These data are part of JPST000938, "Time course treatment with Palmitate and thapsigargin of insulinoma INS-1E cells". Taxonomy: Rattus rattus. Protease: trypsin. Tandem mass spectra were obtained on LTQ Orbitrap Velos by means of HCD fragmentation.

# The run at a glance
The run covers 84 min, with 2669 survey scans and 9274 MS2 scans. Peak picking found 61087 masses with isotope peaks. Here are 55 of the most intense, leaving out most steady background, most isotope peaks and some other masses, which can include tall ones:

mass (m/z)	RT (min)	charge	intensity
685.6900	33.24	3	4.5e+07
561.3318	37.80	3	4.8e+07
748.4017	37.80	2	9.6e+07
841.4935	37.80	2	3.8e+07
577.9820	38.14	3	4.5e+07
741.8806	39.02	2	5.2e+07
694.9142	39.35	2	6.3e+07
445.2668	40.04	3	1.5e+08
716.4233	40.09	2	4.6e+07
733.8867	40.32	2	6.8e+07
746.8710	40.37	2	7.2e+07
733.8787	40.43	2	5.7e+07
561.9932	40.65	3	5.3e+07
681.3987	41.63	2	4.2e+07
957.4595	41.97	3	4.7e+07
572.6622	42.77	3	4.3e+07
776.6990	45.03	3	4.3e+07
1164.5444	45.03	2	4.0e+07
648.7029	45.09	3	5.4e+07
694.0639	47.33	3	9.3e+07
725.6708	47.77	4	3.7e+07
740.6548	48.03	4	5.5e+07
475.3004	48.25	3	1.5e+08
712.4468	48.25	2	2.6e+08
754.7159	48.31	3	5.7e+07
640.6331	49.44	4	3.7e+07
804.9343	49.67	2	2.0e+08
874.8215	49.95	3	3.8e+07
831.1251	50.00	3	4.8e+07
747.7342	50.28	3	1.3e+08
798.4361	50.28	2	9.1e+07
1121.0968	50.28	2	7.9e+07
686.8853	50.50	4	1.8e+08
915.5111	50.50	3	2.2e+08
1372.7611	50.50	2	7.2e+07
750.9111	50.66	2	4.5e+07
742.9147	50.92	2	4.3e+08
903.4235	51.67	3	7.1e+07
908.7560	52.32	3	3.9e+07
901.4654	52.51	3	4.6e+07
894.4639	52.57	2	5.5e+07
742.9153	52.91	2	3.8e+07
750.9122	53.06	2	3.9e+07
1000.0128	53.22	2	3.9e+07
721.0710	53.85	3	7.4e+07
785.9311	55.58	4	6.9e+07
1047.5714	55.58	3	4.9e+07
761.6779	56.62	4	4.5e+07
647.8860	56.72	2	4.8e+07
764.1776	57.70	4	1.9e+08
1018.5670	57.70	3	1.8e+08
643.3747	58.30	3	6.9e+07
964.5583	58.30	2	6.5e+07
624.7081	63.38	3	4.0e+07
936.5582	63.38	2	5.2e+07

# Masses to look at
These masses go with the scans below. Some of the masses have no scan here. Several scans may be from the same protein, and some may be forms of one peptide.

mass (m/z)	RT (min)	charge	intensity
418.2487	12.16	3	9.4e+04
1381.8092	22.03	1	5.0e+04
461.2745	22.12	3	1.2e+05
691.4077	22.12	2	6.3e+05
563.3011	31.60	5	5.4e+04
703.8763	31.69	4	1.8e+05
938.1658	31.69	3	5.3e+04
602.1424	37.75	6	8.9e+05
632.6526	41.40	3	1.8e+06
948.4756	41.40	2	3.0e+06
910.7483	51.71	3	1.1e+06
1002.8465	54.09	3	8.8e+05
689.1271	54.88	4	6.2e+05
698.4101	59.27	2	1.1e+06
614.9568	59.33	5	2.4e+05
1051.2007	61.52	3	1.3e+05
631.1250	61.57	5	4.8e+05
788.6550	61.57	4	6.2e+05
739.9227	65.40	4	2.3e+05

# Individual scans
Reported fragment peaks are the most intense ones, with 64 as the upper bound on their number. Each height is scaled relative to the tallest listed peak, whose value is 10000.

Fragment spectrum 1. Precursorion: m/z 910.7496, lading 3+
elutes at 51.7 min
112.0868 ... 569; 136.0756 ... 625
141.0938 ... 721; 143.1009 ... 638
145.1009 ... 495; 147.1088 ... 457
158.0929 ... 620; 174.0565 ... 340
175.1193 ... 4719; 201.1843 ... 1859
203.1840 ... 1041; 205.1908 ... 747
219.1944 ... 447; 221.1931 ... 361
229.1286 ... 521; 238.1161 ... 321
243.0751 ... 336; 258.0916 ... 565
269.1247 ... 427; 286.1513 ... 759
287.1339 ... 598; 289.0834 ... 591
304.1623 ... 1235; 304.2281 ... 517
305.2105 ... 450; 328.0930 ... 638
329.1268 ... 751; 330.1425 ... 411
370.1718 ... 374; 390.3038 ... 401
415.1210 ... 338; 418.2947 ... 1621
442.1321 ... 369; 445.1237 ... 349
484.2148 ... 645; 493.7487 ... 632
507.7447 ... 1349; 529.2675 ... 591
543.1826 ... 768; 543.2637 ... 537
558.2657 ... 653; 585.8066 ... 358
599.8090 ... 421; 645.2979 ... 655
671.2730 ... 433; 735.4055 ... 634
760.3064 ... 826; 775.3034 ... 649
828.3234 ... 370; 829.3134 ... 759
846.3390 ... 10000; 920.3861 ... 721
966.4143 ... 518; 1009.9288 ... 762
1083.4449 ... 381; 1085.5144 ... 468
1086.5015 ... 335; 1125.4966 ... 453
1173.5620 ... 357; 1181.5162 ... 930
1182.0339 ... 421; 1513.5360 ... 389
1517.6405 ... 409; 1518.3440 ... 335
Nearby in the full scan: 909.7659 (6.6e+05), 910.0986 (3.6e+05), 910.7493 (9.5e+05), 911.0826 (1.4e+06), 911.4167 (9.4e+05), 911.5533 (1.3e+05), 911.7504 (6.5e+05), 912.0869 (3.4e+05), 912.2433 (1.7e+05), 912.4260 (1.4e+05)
Annotated peaks: none
Proposed sequence: no reliable match

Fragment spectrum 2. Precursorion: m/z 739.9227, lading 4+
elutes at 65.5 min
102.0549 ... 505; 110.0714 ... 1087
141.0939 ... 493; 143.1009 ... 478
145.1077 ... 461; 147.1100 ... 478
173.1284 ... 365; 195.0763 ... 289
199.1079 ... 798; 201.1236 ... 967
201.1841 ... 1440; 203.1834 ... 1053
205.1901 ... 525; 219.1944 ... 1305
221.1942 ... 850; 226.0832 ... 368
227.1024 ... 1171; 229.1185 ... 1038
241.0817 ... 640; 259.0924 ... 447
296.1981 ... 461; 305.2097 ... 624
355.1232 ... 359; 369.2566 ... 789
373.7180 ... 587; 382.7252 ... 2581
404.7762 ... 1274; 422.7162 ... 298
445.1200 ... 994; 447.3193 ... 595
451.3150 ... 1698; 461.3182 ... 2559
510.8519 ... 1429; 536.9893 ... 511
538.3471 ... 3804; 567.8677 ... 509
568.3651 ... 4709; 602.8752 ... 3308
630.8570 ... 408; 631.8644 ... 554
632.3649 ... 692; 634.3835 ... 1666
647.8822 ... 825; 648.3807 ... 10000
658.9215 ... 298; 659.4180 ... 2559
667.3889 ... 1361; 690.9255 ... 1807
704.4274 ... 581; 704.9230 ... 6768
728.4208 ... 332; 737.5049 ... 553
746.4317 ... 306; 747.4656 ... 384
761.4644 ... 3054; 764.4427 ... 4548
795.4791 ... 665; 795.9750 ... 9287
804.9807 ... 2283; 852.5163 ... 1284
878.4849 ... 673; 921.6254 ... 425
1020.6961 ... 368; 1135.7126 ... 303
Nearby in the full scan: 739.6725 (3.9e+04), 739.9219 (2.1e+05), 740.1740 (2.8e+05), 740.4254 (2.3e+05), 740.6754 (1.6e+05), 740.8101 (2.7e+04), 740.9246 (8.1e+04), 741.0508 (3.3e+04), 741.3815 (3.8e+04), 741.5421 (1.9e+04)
Annotated peaks:
m/z 451.32: y1
m/z 538.35: y2
m/z 667.39: y3
m/z 764.44: y4
m/z 382.73: y4^2+
m/z 878.48: y5
m/z 737.50: b1
m/z 369.26: b1^2+
m/z 404.78: b2^2+
m/z 921.63: b3
m/z 461.32: b3^2+
m/z 1020.70: b4
m/z 510.85: b4^2+
m/z 1135.71: b5
m/z 568.37: b5^2+
m/z 648.38: b6^2+
m/z 704.92: b7^2+
m/z 761.46: b8^2+
m/z 804.98: b9^2+
m/z 746.43: y4-18
m/z 373.72: y4-18^2+
m/z 795.98: b9-18^2+
m/z 852.52: b10-18^2+
m/z 173.13: int IS-28
m/z 199.11: int PE-28
m/z 201.12: int IS
m/z 227.10: int PE
m/z 229.12: int VE
m/z 241.08: int EE-18
m/z 259.09: int EE
m/z 102.05: imm(E)
m/z 305.21: whole tag
Proposed sequence: (itraq8)-K(itraq8)AIVDC(cam)IISIVEENPESK(itraq8)
Confidence in the match: 99%
Not ruled out: none

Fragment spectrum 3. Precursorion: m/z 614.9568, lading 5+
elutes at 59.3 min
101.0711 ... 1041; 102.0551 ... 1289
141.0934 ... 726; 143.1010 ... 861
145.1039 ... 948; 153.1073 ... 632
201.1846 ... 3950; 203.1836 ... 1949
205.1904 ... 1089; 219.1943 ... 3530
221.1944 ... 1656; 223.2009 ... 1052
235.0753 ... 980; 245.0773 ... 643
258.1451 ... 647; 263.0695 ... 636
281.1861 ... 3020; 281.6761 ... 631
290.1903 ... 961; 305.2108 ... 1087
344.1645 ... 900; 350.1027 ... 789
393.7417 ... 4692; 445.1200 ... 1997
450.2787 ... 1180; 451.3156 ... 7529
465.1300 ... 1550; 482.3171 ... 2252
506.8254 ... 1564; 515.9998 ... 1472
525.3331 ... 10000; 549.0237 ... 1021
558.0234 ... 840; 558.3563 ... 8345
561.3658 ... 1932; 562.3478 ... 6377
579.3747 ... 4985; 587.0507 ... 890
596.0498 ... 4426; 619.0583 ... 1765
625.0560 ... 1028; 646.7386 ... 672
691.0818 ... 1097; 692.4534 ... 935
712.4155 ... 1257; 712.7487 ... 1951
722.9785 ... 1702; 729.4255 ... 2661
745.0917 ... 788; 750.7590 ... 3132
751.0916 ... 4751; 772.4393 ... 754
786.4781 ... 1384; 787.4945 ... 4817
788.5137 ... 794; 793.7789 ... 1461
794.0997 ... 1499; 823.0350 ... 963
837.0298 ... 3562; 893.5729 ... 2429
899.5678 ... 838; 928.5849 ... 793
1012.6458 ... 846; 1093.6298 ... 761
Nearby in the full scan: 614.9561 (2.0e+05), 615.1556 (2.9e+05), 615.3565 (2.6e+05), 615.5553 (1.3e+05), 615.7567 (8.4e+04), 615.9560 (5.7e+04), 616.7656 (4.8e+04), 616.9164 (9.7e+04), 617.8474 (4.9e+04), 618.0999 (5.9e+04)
Annotated peaks:
m/z 451.32: y1
m/z 579.37: y2
m/z 290.19: y2^2+
m/z 692.45: y3
m/z 786.48: b4
m/z 393.74: b4^2+
m/z 899.57: b5
m/z 450.28: b5^2+
m/z 1012.65: b6
m/z 506.83: b6^2+
m/z 722.98: b7^2+
m/z 482.32: b7^3+
m/z 787.49: b8^2+
m/z 525.33: b8^3+
m/z 837.03: b9^2+
m/z 558.36: b9^3+
m/z 893.57: b10^2+
m/z 596.05: b10^3+
m/z 625.06: b11^3+
m/z 712.42: b13^3+
m/z 750.76: b14^3+
m/z 793.78: b15^3+
m/z 561.37: y2-18
m/z 562.35: y2-17
m/z 281.68: y2-17^2+
m/z 928.58: b11-17^2+
m/z 235.08: int SM(ox)
m/z 245.08: int DE
m/z 263.07: int M(ox)D
m/z 350.10: int SM(ox)D
m/z 465.13: int SM(ox)DD
m/z 788.51: int LIK(itraq8)E
m/z 101.07: imm(Q)
m/z 102.06: imm(E)
m/z 305.21: whole tag
m/z 712.75: b13^3+ M+1
m/z 751.09: b14^3+ M+1
m/z 794.10: b15^3+ M+1
Proposed sequence: (itraq8)-RLPDLIK(itraq8)EVLSM(ox)DDEIQK(itraq8)
Confidence in the match: 99%
Not ruled out: none

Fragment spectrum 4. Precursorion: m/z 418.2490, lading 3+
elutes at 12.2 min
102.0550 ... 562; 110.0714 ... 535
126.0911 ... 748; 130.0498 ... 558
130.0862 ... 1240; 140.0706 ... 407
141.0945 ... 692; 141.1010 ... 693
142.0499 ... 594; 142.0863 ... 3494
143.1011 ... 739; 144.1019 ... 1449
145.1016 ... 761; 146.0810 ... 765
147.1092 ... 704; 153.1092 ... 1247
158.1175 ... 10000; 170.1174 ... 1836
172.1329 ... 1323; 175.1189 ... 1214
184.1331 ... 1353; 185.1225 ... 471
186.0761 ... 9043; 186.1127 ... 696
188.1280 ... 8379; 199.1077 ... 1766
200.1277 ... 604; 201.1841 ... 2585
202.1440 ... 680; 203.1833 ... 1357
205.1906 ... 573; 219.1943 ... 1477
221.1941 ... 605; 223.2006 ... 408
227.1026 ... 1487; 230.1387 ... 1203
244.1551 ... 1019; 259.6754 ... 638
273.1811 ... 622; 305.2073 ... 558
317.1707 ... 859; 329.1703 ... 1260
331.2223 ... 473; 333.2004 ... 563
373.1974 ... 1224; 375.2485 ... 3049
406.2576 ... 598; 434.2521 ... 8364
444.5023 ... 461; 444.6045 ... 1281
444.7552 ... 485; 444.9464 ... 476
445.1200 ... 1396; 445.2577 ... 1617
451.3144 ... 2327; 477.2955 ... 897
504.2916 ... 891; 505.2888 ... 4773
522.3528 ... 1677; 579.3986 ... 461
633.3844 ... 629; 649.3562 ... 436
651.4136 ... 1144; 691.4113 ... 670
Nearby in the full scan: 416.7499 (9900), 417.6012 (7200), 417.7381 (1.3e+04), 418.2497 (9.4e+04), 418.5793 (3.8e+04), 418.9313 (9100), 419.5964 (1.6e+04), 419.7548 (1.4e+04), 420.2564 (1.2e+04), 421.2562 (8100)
Annotated peaks: none
Proposed sequence: no peptide assigned

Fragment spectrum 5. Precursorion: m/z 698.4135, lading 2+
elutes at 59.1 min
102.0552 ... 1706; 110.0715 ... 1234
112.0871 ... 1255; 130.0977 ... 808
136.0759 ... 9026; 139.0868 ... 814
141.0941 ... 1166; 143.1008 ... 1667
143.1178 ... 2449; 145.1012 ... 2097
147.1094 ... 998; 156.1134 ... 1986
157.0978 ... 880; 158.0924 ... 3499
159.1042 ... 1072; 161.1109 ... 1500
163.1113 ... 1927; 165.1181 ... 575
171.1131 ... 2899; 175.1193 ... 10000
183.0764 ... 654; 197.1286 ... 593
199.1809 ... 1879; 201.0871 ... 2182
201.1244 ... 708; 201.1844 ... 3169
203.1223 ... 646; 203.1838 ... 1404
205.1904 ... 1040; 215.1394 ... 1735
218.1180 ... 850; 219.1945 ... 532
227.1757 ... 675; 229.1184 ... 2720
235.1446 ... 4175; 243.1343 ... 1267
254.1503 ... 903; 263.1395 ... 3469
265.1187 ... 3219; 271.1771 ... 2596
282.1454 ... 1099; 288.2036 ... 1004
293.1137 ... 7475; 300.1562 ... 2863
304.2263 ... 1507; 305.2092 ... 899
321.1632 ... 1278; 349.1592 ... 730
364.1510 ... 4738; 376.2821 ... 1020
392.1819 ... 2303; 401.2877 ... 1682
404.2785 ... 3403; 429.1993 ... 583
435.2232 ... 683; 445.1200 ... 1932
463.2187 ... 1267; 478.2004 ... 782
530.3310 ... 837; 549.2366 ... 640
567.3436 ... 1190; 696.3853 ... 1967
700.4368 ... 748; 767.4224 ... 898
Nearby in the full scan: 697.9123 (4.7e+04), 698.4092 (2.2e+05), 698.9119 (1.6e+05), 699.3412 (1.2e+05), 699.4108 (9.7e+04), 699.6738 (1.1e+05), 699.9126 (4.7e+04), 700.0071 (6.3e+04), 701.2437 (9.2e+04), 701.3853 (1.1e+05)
Annotated peaks:
m/z 175.12: y1
m/z 288.20: y2
m/z 401.29: y3
m/z 530.33: y4
m/z 700.44: y6
m/z 404.28: b1
m/z 567.34: b2
m/z 696.39: b3
m/z 767.42: b4
m/z 158.09: y1-17
m/z 271.18: y2-17
m/z 282.15: int EAV-18
m/z 300.16: int EAV
m/z 364.15: int YEA
m/z 429.20: int EAVE
m/z 463.22: int YEAV
m/z 102.06: imm(E)
m/z 112.09: imm(R-17)
m/z 136.08: imm(Y)
m/z 305.21: whole tag
Proposed sequence: (itraq8)-VYEAVELLR
Confidence in the match: 99%
Not ruled out: none

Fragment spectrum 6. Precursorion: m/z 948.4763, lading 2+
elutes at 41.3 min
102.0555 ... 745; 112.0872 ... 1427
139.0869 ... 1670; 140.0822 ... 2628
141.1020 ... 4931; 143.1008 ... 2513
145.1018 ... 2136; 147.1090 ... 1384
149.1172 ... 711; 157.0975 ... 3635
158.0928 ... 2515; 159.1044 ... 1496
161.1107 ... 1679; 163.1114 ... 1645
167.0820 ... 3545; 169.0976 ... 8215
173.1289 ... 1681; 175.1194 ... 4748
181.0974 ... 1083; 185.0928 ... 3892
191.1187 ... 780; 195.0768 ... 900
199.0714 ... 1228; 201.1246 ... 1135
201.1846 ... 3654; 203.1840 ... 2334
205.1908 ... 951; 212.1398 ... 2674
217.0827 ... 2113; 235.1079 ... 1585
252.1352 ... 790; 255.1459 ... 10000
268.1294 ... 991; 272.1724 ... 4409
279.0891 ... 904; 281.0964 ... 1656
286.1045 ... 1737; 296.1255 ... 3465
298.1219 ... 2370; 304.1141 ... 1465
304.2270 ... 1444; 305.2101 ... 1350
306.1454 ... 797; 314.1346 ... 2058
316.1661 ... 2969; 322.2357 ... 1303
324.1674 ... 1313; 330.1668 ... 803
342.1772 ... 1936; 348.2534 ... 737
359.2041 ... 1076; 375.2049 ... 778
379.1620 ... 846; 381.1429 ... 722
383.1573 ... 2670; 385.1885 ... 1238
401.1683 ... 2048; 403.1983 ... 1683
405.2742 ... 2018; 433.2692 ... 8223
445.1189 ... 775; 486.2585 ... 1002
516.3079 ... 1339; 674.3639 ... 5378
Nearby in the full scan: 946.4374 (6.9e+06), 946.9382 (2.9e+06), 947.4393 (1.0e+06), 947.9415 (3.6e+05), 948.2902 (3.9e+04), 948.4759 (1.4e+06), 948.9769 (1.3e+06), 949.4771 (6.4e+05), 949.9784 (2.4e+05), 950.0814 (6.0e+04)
Annotated peaks:
m/z 175.12: y1
m/z 272.17: y2
m/z 359.20: y3
m/z 674.36: y6
m/z 433.27: b1
m/z 158.09: y1-17
m/z 255.15: y2-17
m/z 342.18: y3-17
m/z 516.31: b2-64
m/z 405.27: a1
m/z 286.10: int SES-18
m/z 296.13: int PSE-18
m/z 304.11: int SES
m/z 306.15: int AFS
m/z 314.13: int PSE
m/z 316.17: int PAF
m/z 330.17: int ESL
m/z 401.17: int PSES
m/z 403.20: int PAFS
m/z 102.06: imm(E)
m/z 112.09: imm(R-17)
m/z 305.21: whole tag
Proposed sequence: (itraq8)-QM(ox)PSESLEPAFSPR
Confidence in the match: 90%
Not ruled out: none

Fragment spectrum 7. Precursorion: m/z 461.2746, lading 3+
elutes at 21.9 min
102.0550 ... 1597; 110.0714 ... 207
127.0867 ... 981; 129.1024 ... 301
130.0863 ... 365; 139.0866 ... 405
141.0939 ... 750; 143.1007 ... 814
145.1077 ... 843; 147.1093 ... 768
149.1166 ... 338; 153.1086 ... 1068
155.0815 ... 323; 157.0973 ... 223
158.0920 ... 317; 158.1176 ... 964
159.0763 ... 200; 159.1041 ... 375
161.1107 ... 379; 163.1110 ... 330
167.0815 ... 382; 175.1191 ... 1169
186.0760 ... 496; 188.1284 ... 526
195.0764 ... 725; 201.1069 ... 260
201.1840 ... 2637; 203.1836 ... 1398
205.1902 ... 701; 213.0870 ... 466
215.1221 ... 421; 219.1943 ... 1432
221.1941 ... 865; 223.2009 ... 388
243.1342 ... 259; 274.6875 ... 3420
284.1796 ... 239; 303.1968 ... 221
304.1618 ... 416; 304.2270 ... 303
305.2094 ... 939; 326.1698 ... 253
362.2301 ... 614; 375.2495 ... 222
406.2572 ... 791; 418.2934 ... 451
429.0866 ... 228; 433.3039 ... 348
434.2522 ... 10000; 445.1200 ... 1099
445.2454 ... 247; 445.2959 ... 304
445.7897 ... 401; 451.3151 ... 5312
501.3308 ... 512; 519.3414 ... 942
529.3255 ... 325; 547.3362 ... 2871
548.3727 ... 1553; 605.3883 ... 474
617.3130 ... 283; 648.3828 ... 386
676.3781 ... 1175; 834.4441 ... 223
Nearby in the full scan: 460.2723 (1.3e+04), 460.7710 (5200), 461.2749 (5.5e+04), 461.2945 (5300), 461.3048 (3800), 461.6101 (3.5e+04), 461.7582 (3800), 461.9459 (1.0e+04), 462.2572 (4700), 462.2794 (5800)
Annotated peaks:
m/z 451.32: y1
m/z 548.37: y2
m/z 274.69: y2^2+
m/z 605.39: y3
m/z 303.20: y3^2+
m/z 434.25: b1
m/z 547.34: b2
m/z 676.38: b3
m/z 834.44: b5
m/z 433.30: y1-18
m/z 529.33: b2-18
m/z 406.26: a1
m/z 519.34: a2
m/z 648.38: a3
m/z 127.09: int GP-28
m/z 155.08: int GP
m/z 159.08: int TG
m/z 243.13: int LE
m/z 102.06: imm(E)
m/z 305.21: whole tag
Proposed sequence: (itraq8)-ELETGPK(itraq8)
Confidence in the match: 99%
Not ruled out: none

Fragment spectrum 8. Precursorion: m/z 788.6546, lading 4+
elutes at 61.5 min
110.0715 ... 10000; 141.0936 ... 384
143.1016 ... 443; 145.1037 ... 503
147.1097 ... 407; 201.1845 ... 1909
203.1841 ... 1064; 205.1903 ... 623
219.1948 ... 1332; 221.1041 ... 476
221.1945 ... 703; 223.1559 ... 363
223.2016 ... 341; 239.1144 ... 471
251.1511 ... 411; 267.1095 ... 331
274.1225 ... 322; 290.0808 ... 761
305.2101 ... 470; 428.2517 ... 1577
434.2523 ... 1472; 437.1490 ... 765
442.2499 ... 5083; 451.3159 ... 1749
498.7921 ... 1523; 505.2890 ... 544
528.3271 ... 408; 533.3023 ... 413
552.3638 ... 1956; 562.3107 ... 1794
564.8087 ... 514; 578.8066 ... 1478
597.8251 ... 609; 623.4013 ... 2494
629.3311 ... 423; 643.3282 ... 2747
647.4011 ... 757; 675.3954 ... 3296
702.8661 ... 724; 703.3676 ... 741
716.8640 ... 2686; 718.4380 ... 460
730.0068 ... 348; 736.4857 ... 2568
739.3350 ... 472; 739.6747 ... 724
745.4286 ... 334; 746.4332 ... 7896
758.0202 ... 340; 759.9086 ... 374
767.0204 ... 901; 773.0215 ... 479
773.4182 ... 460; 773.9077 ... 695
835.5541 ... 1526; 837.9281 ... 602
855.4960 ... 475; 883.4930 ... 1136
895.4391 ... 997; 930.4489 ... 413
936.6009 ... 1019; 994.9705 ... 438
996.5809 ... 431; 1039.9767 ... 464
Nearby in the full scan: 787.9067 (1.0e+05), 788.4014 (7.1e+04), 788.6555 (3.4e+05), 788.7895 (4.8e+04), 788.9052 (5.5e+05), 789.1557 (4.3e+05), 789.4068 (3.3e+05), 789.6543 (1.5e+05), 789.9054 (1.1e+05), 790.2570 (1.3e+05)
Annotated peaks:
m/z 451.32: y1
m/z 552.36: y2
m/z 623.40: y3
m/z 736.49: y4
m/z 835.55: y5
m/z 936.60: y6
m/z 434.25: b1
m/z 505.29: b2
m/z 562.31: b3
m/z 675.40: b4
m/z 746.43: b5
m/z 883.49: b6
m/z 442.25: b6^2+
m/z 996.58: b7
m/z 498.79: b7^2+
m/z 578.81: b8^2+
m/z 643.33: b9^2+
m/z 716.86: b10^2+
m/z 837.93: b12^2+
m/z 895.44: b13^2+
m/z 1039.98: b15^2+
m/z 739.34: b16^3+
m/z 773.02: b17^3+
m/z 528.33: y7-18^2+
m/z 647.40: a4
m/z 718.44: a5
m/z 855.50: a6
m/z 221.10: int HT-18
m/z 223.16: int HL-28
m/z 239.11: int HT
m/z 251.15: int HL
m/z 267.11: int EH
m/z 274.12: int LC(cam)
m/z 290.08: int C(cam)E
m/z 437.15: int C(cam)EF
m/z 110.07: imm(H)
m/z 305.21: whole tag
m/z 739.67: b16^3+ M+1
Proposed sequence: (itraq8)-EAGLAHLC(cam)EFIEDC(cam)EHTVLATK(itraq8)
Confidence in the match: 99%
Not ruled out: none

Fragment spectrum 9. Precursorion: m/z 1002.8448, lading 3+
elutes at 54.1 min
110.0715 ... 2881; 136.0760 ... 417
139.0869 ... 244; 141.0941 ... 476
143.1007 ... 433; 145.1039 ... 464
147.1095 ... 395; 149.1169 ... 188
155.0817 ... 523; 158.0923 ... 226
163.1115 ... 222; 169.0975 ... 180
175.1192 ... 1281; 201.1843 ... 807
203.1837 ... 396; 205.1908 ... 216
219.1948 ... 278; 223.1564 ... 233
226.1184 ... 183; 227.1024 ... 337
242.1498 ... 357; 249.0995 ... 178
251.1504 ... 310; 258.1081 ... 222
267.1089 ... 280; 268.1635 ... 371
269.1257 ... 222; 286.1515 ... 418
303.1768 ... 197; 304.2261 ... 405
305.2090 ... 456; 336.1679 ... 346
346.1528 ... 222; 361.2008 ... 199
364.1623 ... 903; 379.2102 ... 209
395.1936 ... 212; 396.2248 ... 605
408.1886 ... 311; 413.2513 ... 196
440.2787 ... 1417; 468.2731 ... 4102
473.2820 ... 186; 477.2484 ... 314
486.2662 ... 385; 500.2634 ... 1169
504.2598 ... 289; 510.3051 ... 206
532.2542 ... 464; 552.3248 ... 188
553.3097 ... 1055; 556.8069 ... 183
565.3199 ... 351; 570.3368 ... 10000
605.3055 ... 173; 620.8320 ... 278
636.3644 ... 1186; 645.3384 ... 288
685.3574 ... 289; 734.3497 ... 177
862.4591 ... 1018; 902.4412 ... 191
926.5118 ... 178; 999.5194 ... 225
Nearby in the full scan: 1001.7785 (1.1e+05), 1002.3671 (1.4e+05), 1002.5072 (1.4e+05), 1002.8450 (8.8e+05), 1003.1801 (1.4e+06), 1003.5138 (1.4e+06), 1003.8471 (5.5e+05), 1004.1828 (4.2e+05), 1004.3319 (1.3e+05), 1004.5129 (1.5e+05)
Annotated peaks:
m/z 175.12: y1
m/z 303.18: y2
m/z 473.28: y4
m/z 570.34: y5
m/z 685.36: y6
m/z 926.51: y9
m/z 468.27: b1
m/z 565.32: b2
m/z 636.36: b3
m/z 862.46: b5
m/z 999.52: b6
m/z 500.26: b6^2+
m/z 556.81: b7^2+
m/z 620.83: b8^2+
m/z 158.09: y1-17
m/z 286.15: y2-17
m/z 553.31: y5-17
m/z 440.28: a1
m/z 155.08: int PG
m/z 169.10: int PA
m/z 223.16: int HL-28
m/z 227.10: int PE
m/z 242.15: int LQ
m/z 249.10: int EH-18
m/z 251.15: int HL
m/z 258.11: int QE
m/z 267.11: int EH
m/z 268.16: int PGL
m/z 346.15: int PEH-18
m/z 364.16: int PEH
m/z 379.21: int HLQ
m/z 395.19: int PAPE
m/z 396.22: int PGLQ
m/z 477.25: int PEHL
m/z 532.25: int PAPEH
m/z 605.31: int PEHLQ
m/z 645.34: int PAPEHL
m/z 734.35: int PEHLQE
m/z 110.07: imm(H)
m/z 136.08: imm(Y)
m/z 305.21: whole tag
Proposed sequence: (itraq8)-YPAPEHLQEYNSVFTGALDPGLQR
Confidence in the match: 99%
Not ruled out: none

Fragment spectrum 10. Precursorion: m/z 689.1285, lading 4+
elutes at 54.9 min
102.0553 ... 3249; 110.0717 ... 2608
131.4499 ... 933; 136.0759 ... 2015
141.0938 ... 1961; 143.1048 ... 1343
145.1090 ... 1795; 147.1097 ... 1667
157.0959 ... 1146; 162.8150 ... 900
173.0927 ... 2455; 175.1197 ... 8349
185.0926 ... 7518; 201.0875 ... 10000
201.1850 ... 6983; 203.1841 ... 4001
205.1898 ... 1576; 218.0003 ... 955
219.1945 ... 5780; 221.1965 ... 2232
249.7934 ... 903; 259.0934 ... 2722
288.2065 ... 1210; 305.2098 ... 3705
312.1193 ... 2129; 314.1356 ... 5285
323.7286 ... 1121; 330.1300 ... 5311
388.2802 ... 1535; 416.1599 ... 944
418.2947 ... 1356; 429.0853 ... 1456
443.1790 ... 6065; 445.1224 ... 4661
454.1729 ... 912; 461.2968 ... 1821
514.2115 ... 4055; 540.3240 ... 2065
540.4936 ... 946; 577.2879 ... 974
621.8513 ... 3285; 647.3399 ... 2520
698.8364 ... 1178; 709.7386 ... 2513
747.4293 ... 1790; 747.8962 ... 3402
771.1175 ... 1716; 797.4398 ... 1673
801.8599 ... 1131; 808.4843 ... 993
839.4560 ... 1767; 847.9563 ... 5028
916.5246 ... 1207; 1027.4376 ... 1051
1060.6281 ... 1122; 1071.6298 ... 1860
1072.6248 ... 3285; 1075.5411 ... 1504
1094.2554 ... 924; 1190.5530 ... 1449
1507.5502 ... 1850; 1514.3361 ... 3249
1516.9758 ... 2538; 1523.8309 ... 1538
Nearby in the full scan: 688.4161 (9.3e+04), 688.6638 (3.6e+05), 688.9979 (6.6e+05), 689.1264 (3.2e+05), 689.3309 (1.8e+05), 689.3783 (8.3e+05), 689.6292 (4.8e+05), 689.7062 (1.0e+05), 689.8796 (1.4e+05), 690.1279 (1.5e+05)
Annotated peaks:
m/z 175.12: y1
m/z 647.34: y5
m/z 540.32: y6^2+
m/z 621.85: y7^2+
m/z 747.90: y9^2+
m/z 797.44: y10^2+
m/z 847.96: y11^2+
m/z 709.74: y12^3+
m/z 747.43: y13^3+
m/z 771.12: y14^3+
m/z 185.09: b2
m/z 314.14: b3
m/z 443.18: b4
m/z 514.21: b5
m/z 839.46: y11-17^2+
m/z 157.10: a2
m/z 312.12: int AEE-18
m/z 330.13: int AEE
m/z 416.16: int DHY
m/z 102.06: imm(E)
m/z 110.07: imm(H)
m/z 136.08: imm(Y)
m/z 305.21: whole tag
Proposed sequence: (ac)-AAEEALK(itraq8)TVDHYK(itraq8)TEIER
Confidence in the match: 99%
Not ruled out: none

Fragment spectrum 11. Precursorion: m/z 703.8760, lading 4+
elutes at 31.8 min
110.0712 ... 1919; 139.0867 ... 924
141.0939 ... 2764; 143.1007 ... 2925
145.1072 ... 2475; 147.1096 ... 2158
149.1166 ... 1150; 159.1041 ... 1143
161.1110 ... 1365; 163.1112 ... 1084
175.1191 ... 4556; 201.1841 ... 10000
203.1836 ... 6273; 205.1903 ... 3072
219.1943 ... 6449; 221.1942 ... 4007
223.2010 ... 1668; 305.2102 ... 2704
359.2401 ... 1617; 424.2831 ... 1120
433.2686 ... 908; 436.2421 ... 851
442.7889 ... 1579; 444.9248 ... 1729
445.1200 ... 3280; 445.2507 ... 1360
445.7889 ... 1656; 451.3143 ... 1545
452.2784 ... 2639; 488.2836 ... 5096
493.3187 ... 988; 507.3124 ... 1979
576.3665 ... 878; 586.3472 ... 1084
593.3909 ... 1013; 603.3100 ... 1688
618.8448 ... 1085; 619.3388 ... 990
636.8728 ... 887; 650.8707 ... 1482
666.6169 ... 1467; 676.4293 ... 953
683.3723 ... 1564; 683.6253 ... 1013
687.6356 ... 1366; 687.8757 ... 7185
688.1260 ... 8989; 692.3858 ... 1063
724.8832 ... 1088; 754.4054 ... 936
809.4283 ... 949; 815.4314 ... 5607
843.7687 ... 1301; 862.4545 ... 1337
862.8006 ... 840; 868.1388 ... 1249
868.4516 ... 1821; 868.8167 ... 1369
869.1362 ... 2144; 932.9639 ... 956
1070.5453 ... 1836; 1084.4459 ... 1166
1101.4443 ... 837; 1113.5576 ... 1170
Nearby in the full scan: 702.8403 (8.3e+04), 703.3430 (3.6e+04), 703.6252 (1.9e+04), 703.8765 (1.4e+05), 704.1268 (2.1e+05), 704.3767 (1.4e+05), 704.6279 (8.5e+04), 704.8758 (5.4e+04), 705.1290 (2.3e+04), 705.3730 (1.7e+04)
Annotated peaks:
m/z 175.12: y1
m/z 359.24: y3
m/z 488.28: y4
m/z 603.31: y5
m/z 618.84: y8^2+
m/z 683.37: y9^2+
m/z 452.28: b1
m/z 442.79: b2^2+
m/z 507.31: b3^2+
m/z 586.35: b5^2+
m/z 650.87: b6^2+
m/z 424.28: a1
m/z 687.88: prec-64^4+
m/z 305.21: whole tag
m/z 619.34: y8^2+ M+1
m/z 688.13: prec-64^4+ M+1
Proposed sequence: (itraq8)-FK(itraq8)EGTEM(ox)ENSK(itraq8)DELAR
Confidence in the match: 99%
Not ruled out: none

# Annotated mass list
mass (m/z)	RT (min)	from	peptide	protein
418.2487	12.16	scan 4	unlabelled	-
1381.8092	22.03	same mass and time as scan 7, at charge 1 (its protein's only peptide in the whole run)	(itraq8)-ELETGPK(itraq8)	Cttn (rests on one peptide)
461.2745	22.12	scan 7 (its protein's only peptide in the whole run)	(itraq8)-ELETGPK(itraq8)	Cttn (rests on one peptide)
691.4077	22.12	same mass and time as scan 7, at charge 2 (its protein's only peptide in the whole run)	(itraq8)-ELETGPK(itraq8)	Cttn (rests on one peptide)
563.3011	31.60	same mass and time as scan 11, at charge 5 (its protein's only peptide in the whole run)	(itraq8)-FK(itraq8)EGTEM(ox)ENSK(itraq8)DELAR	Sil1 (rests on one peptide)
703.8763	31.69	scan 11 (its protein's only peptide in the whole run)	(itraq8)-FK(itraq8)EGTEM(ox)ENSK(itraq8)DELAR	Sil1 (rests on one peptide)
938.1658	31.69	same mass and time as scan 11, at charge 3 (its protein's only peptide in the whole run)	(itraq8)-FK(itraq8)EGTEM(ox)ENSK(itraq8)DELAR	Sil1 (rests on one peptide)
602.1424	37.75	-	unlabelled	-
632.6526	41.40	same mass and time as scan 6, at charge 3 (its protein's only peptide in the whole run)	(itraq8)-QM(ox)PSESLEPAFSPR	Abraxas2 (rests on one peptide)
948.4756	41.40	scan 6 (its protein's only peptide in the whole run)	(itraq8)-QM(ox)PSESLEPAFSPR	Abraxas2 (rests on one peptide)
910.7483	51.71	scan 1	unlabelled	-
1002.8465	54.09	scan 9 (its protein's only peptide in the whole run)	(itraq8)-YPAPEHLQEYNSVFTGALDPGLQR	Washc1 (rests on one peptide)
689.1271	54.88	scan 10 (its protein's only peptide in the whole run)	(ac)-AAEEALK(itraq8)TVDHYK(itraq8)TEIER	Bicd1 (rests on one peptide)
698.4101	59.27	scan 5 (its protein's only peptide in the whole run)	(itraq8)-VYEAVELLR	Gemin5 (rests on one peptide)
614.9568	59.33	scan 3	(itraq8)-RLPDLIK(itraq8)EVLSM(ox)DDEIQK(itraq8)	Gfpt1
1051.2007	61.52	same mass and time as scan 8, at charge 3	(itraq8)-EAGLAHLC(cam)EFIEDC(cam)EHTVLATK(itraq8)	Copg2
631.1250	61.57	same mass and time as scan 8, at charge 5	(itraq8)-EAGLAHLC(cam)EFIEDC(cam)EHTVLATK(itraq8)	Copg2
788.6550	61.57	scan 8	(itraq8)-EAGLAHLC(cam)EFIEDC(cam)EHTVLATK(itraq8)	Copg2
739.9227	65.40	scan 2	(itraq8)-K(itraq8)AIVDC(cam)IISIVEENPESK(itraq8)	Copg2

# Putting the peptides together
- Scans 2 and 8: 2 peptides of Coatomer subunit gamma-2 (Copg2, D4ABY2, Rattus norvegicus). These scans cover residues 414-453 of its 715 residues.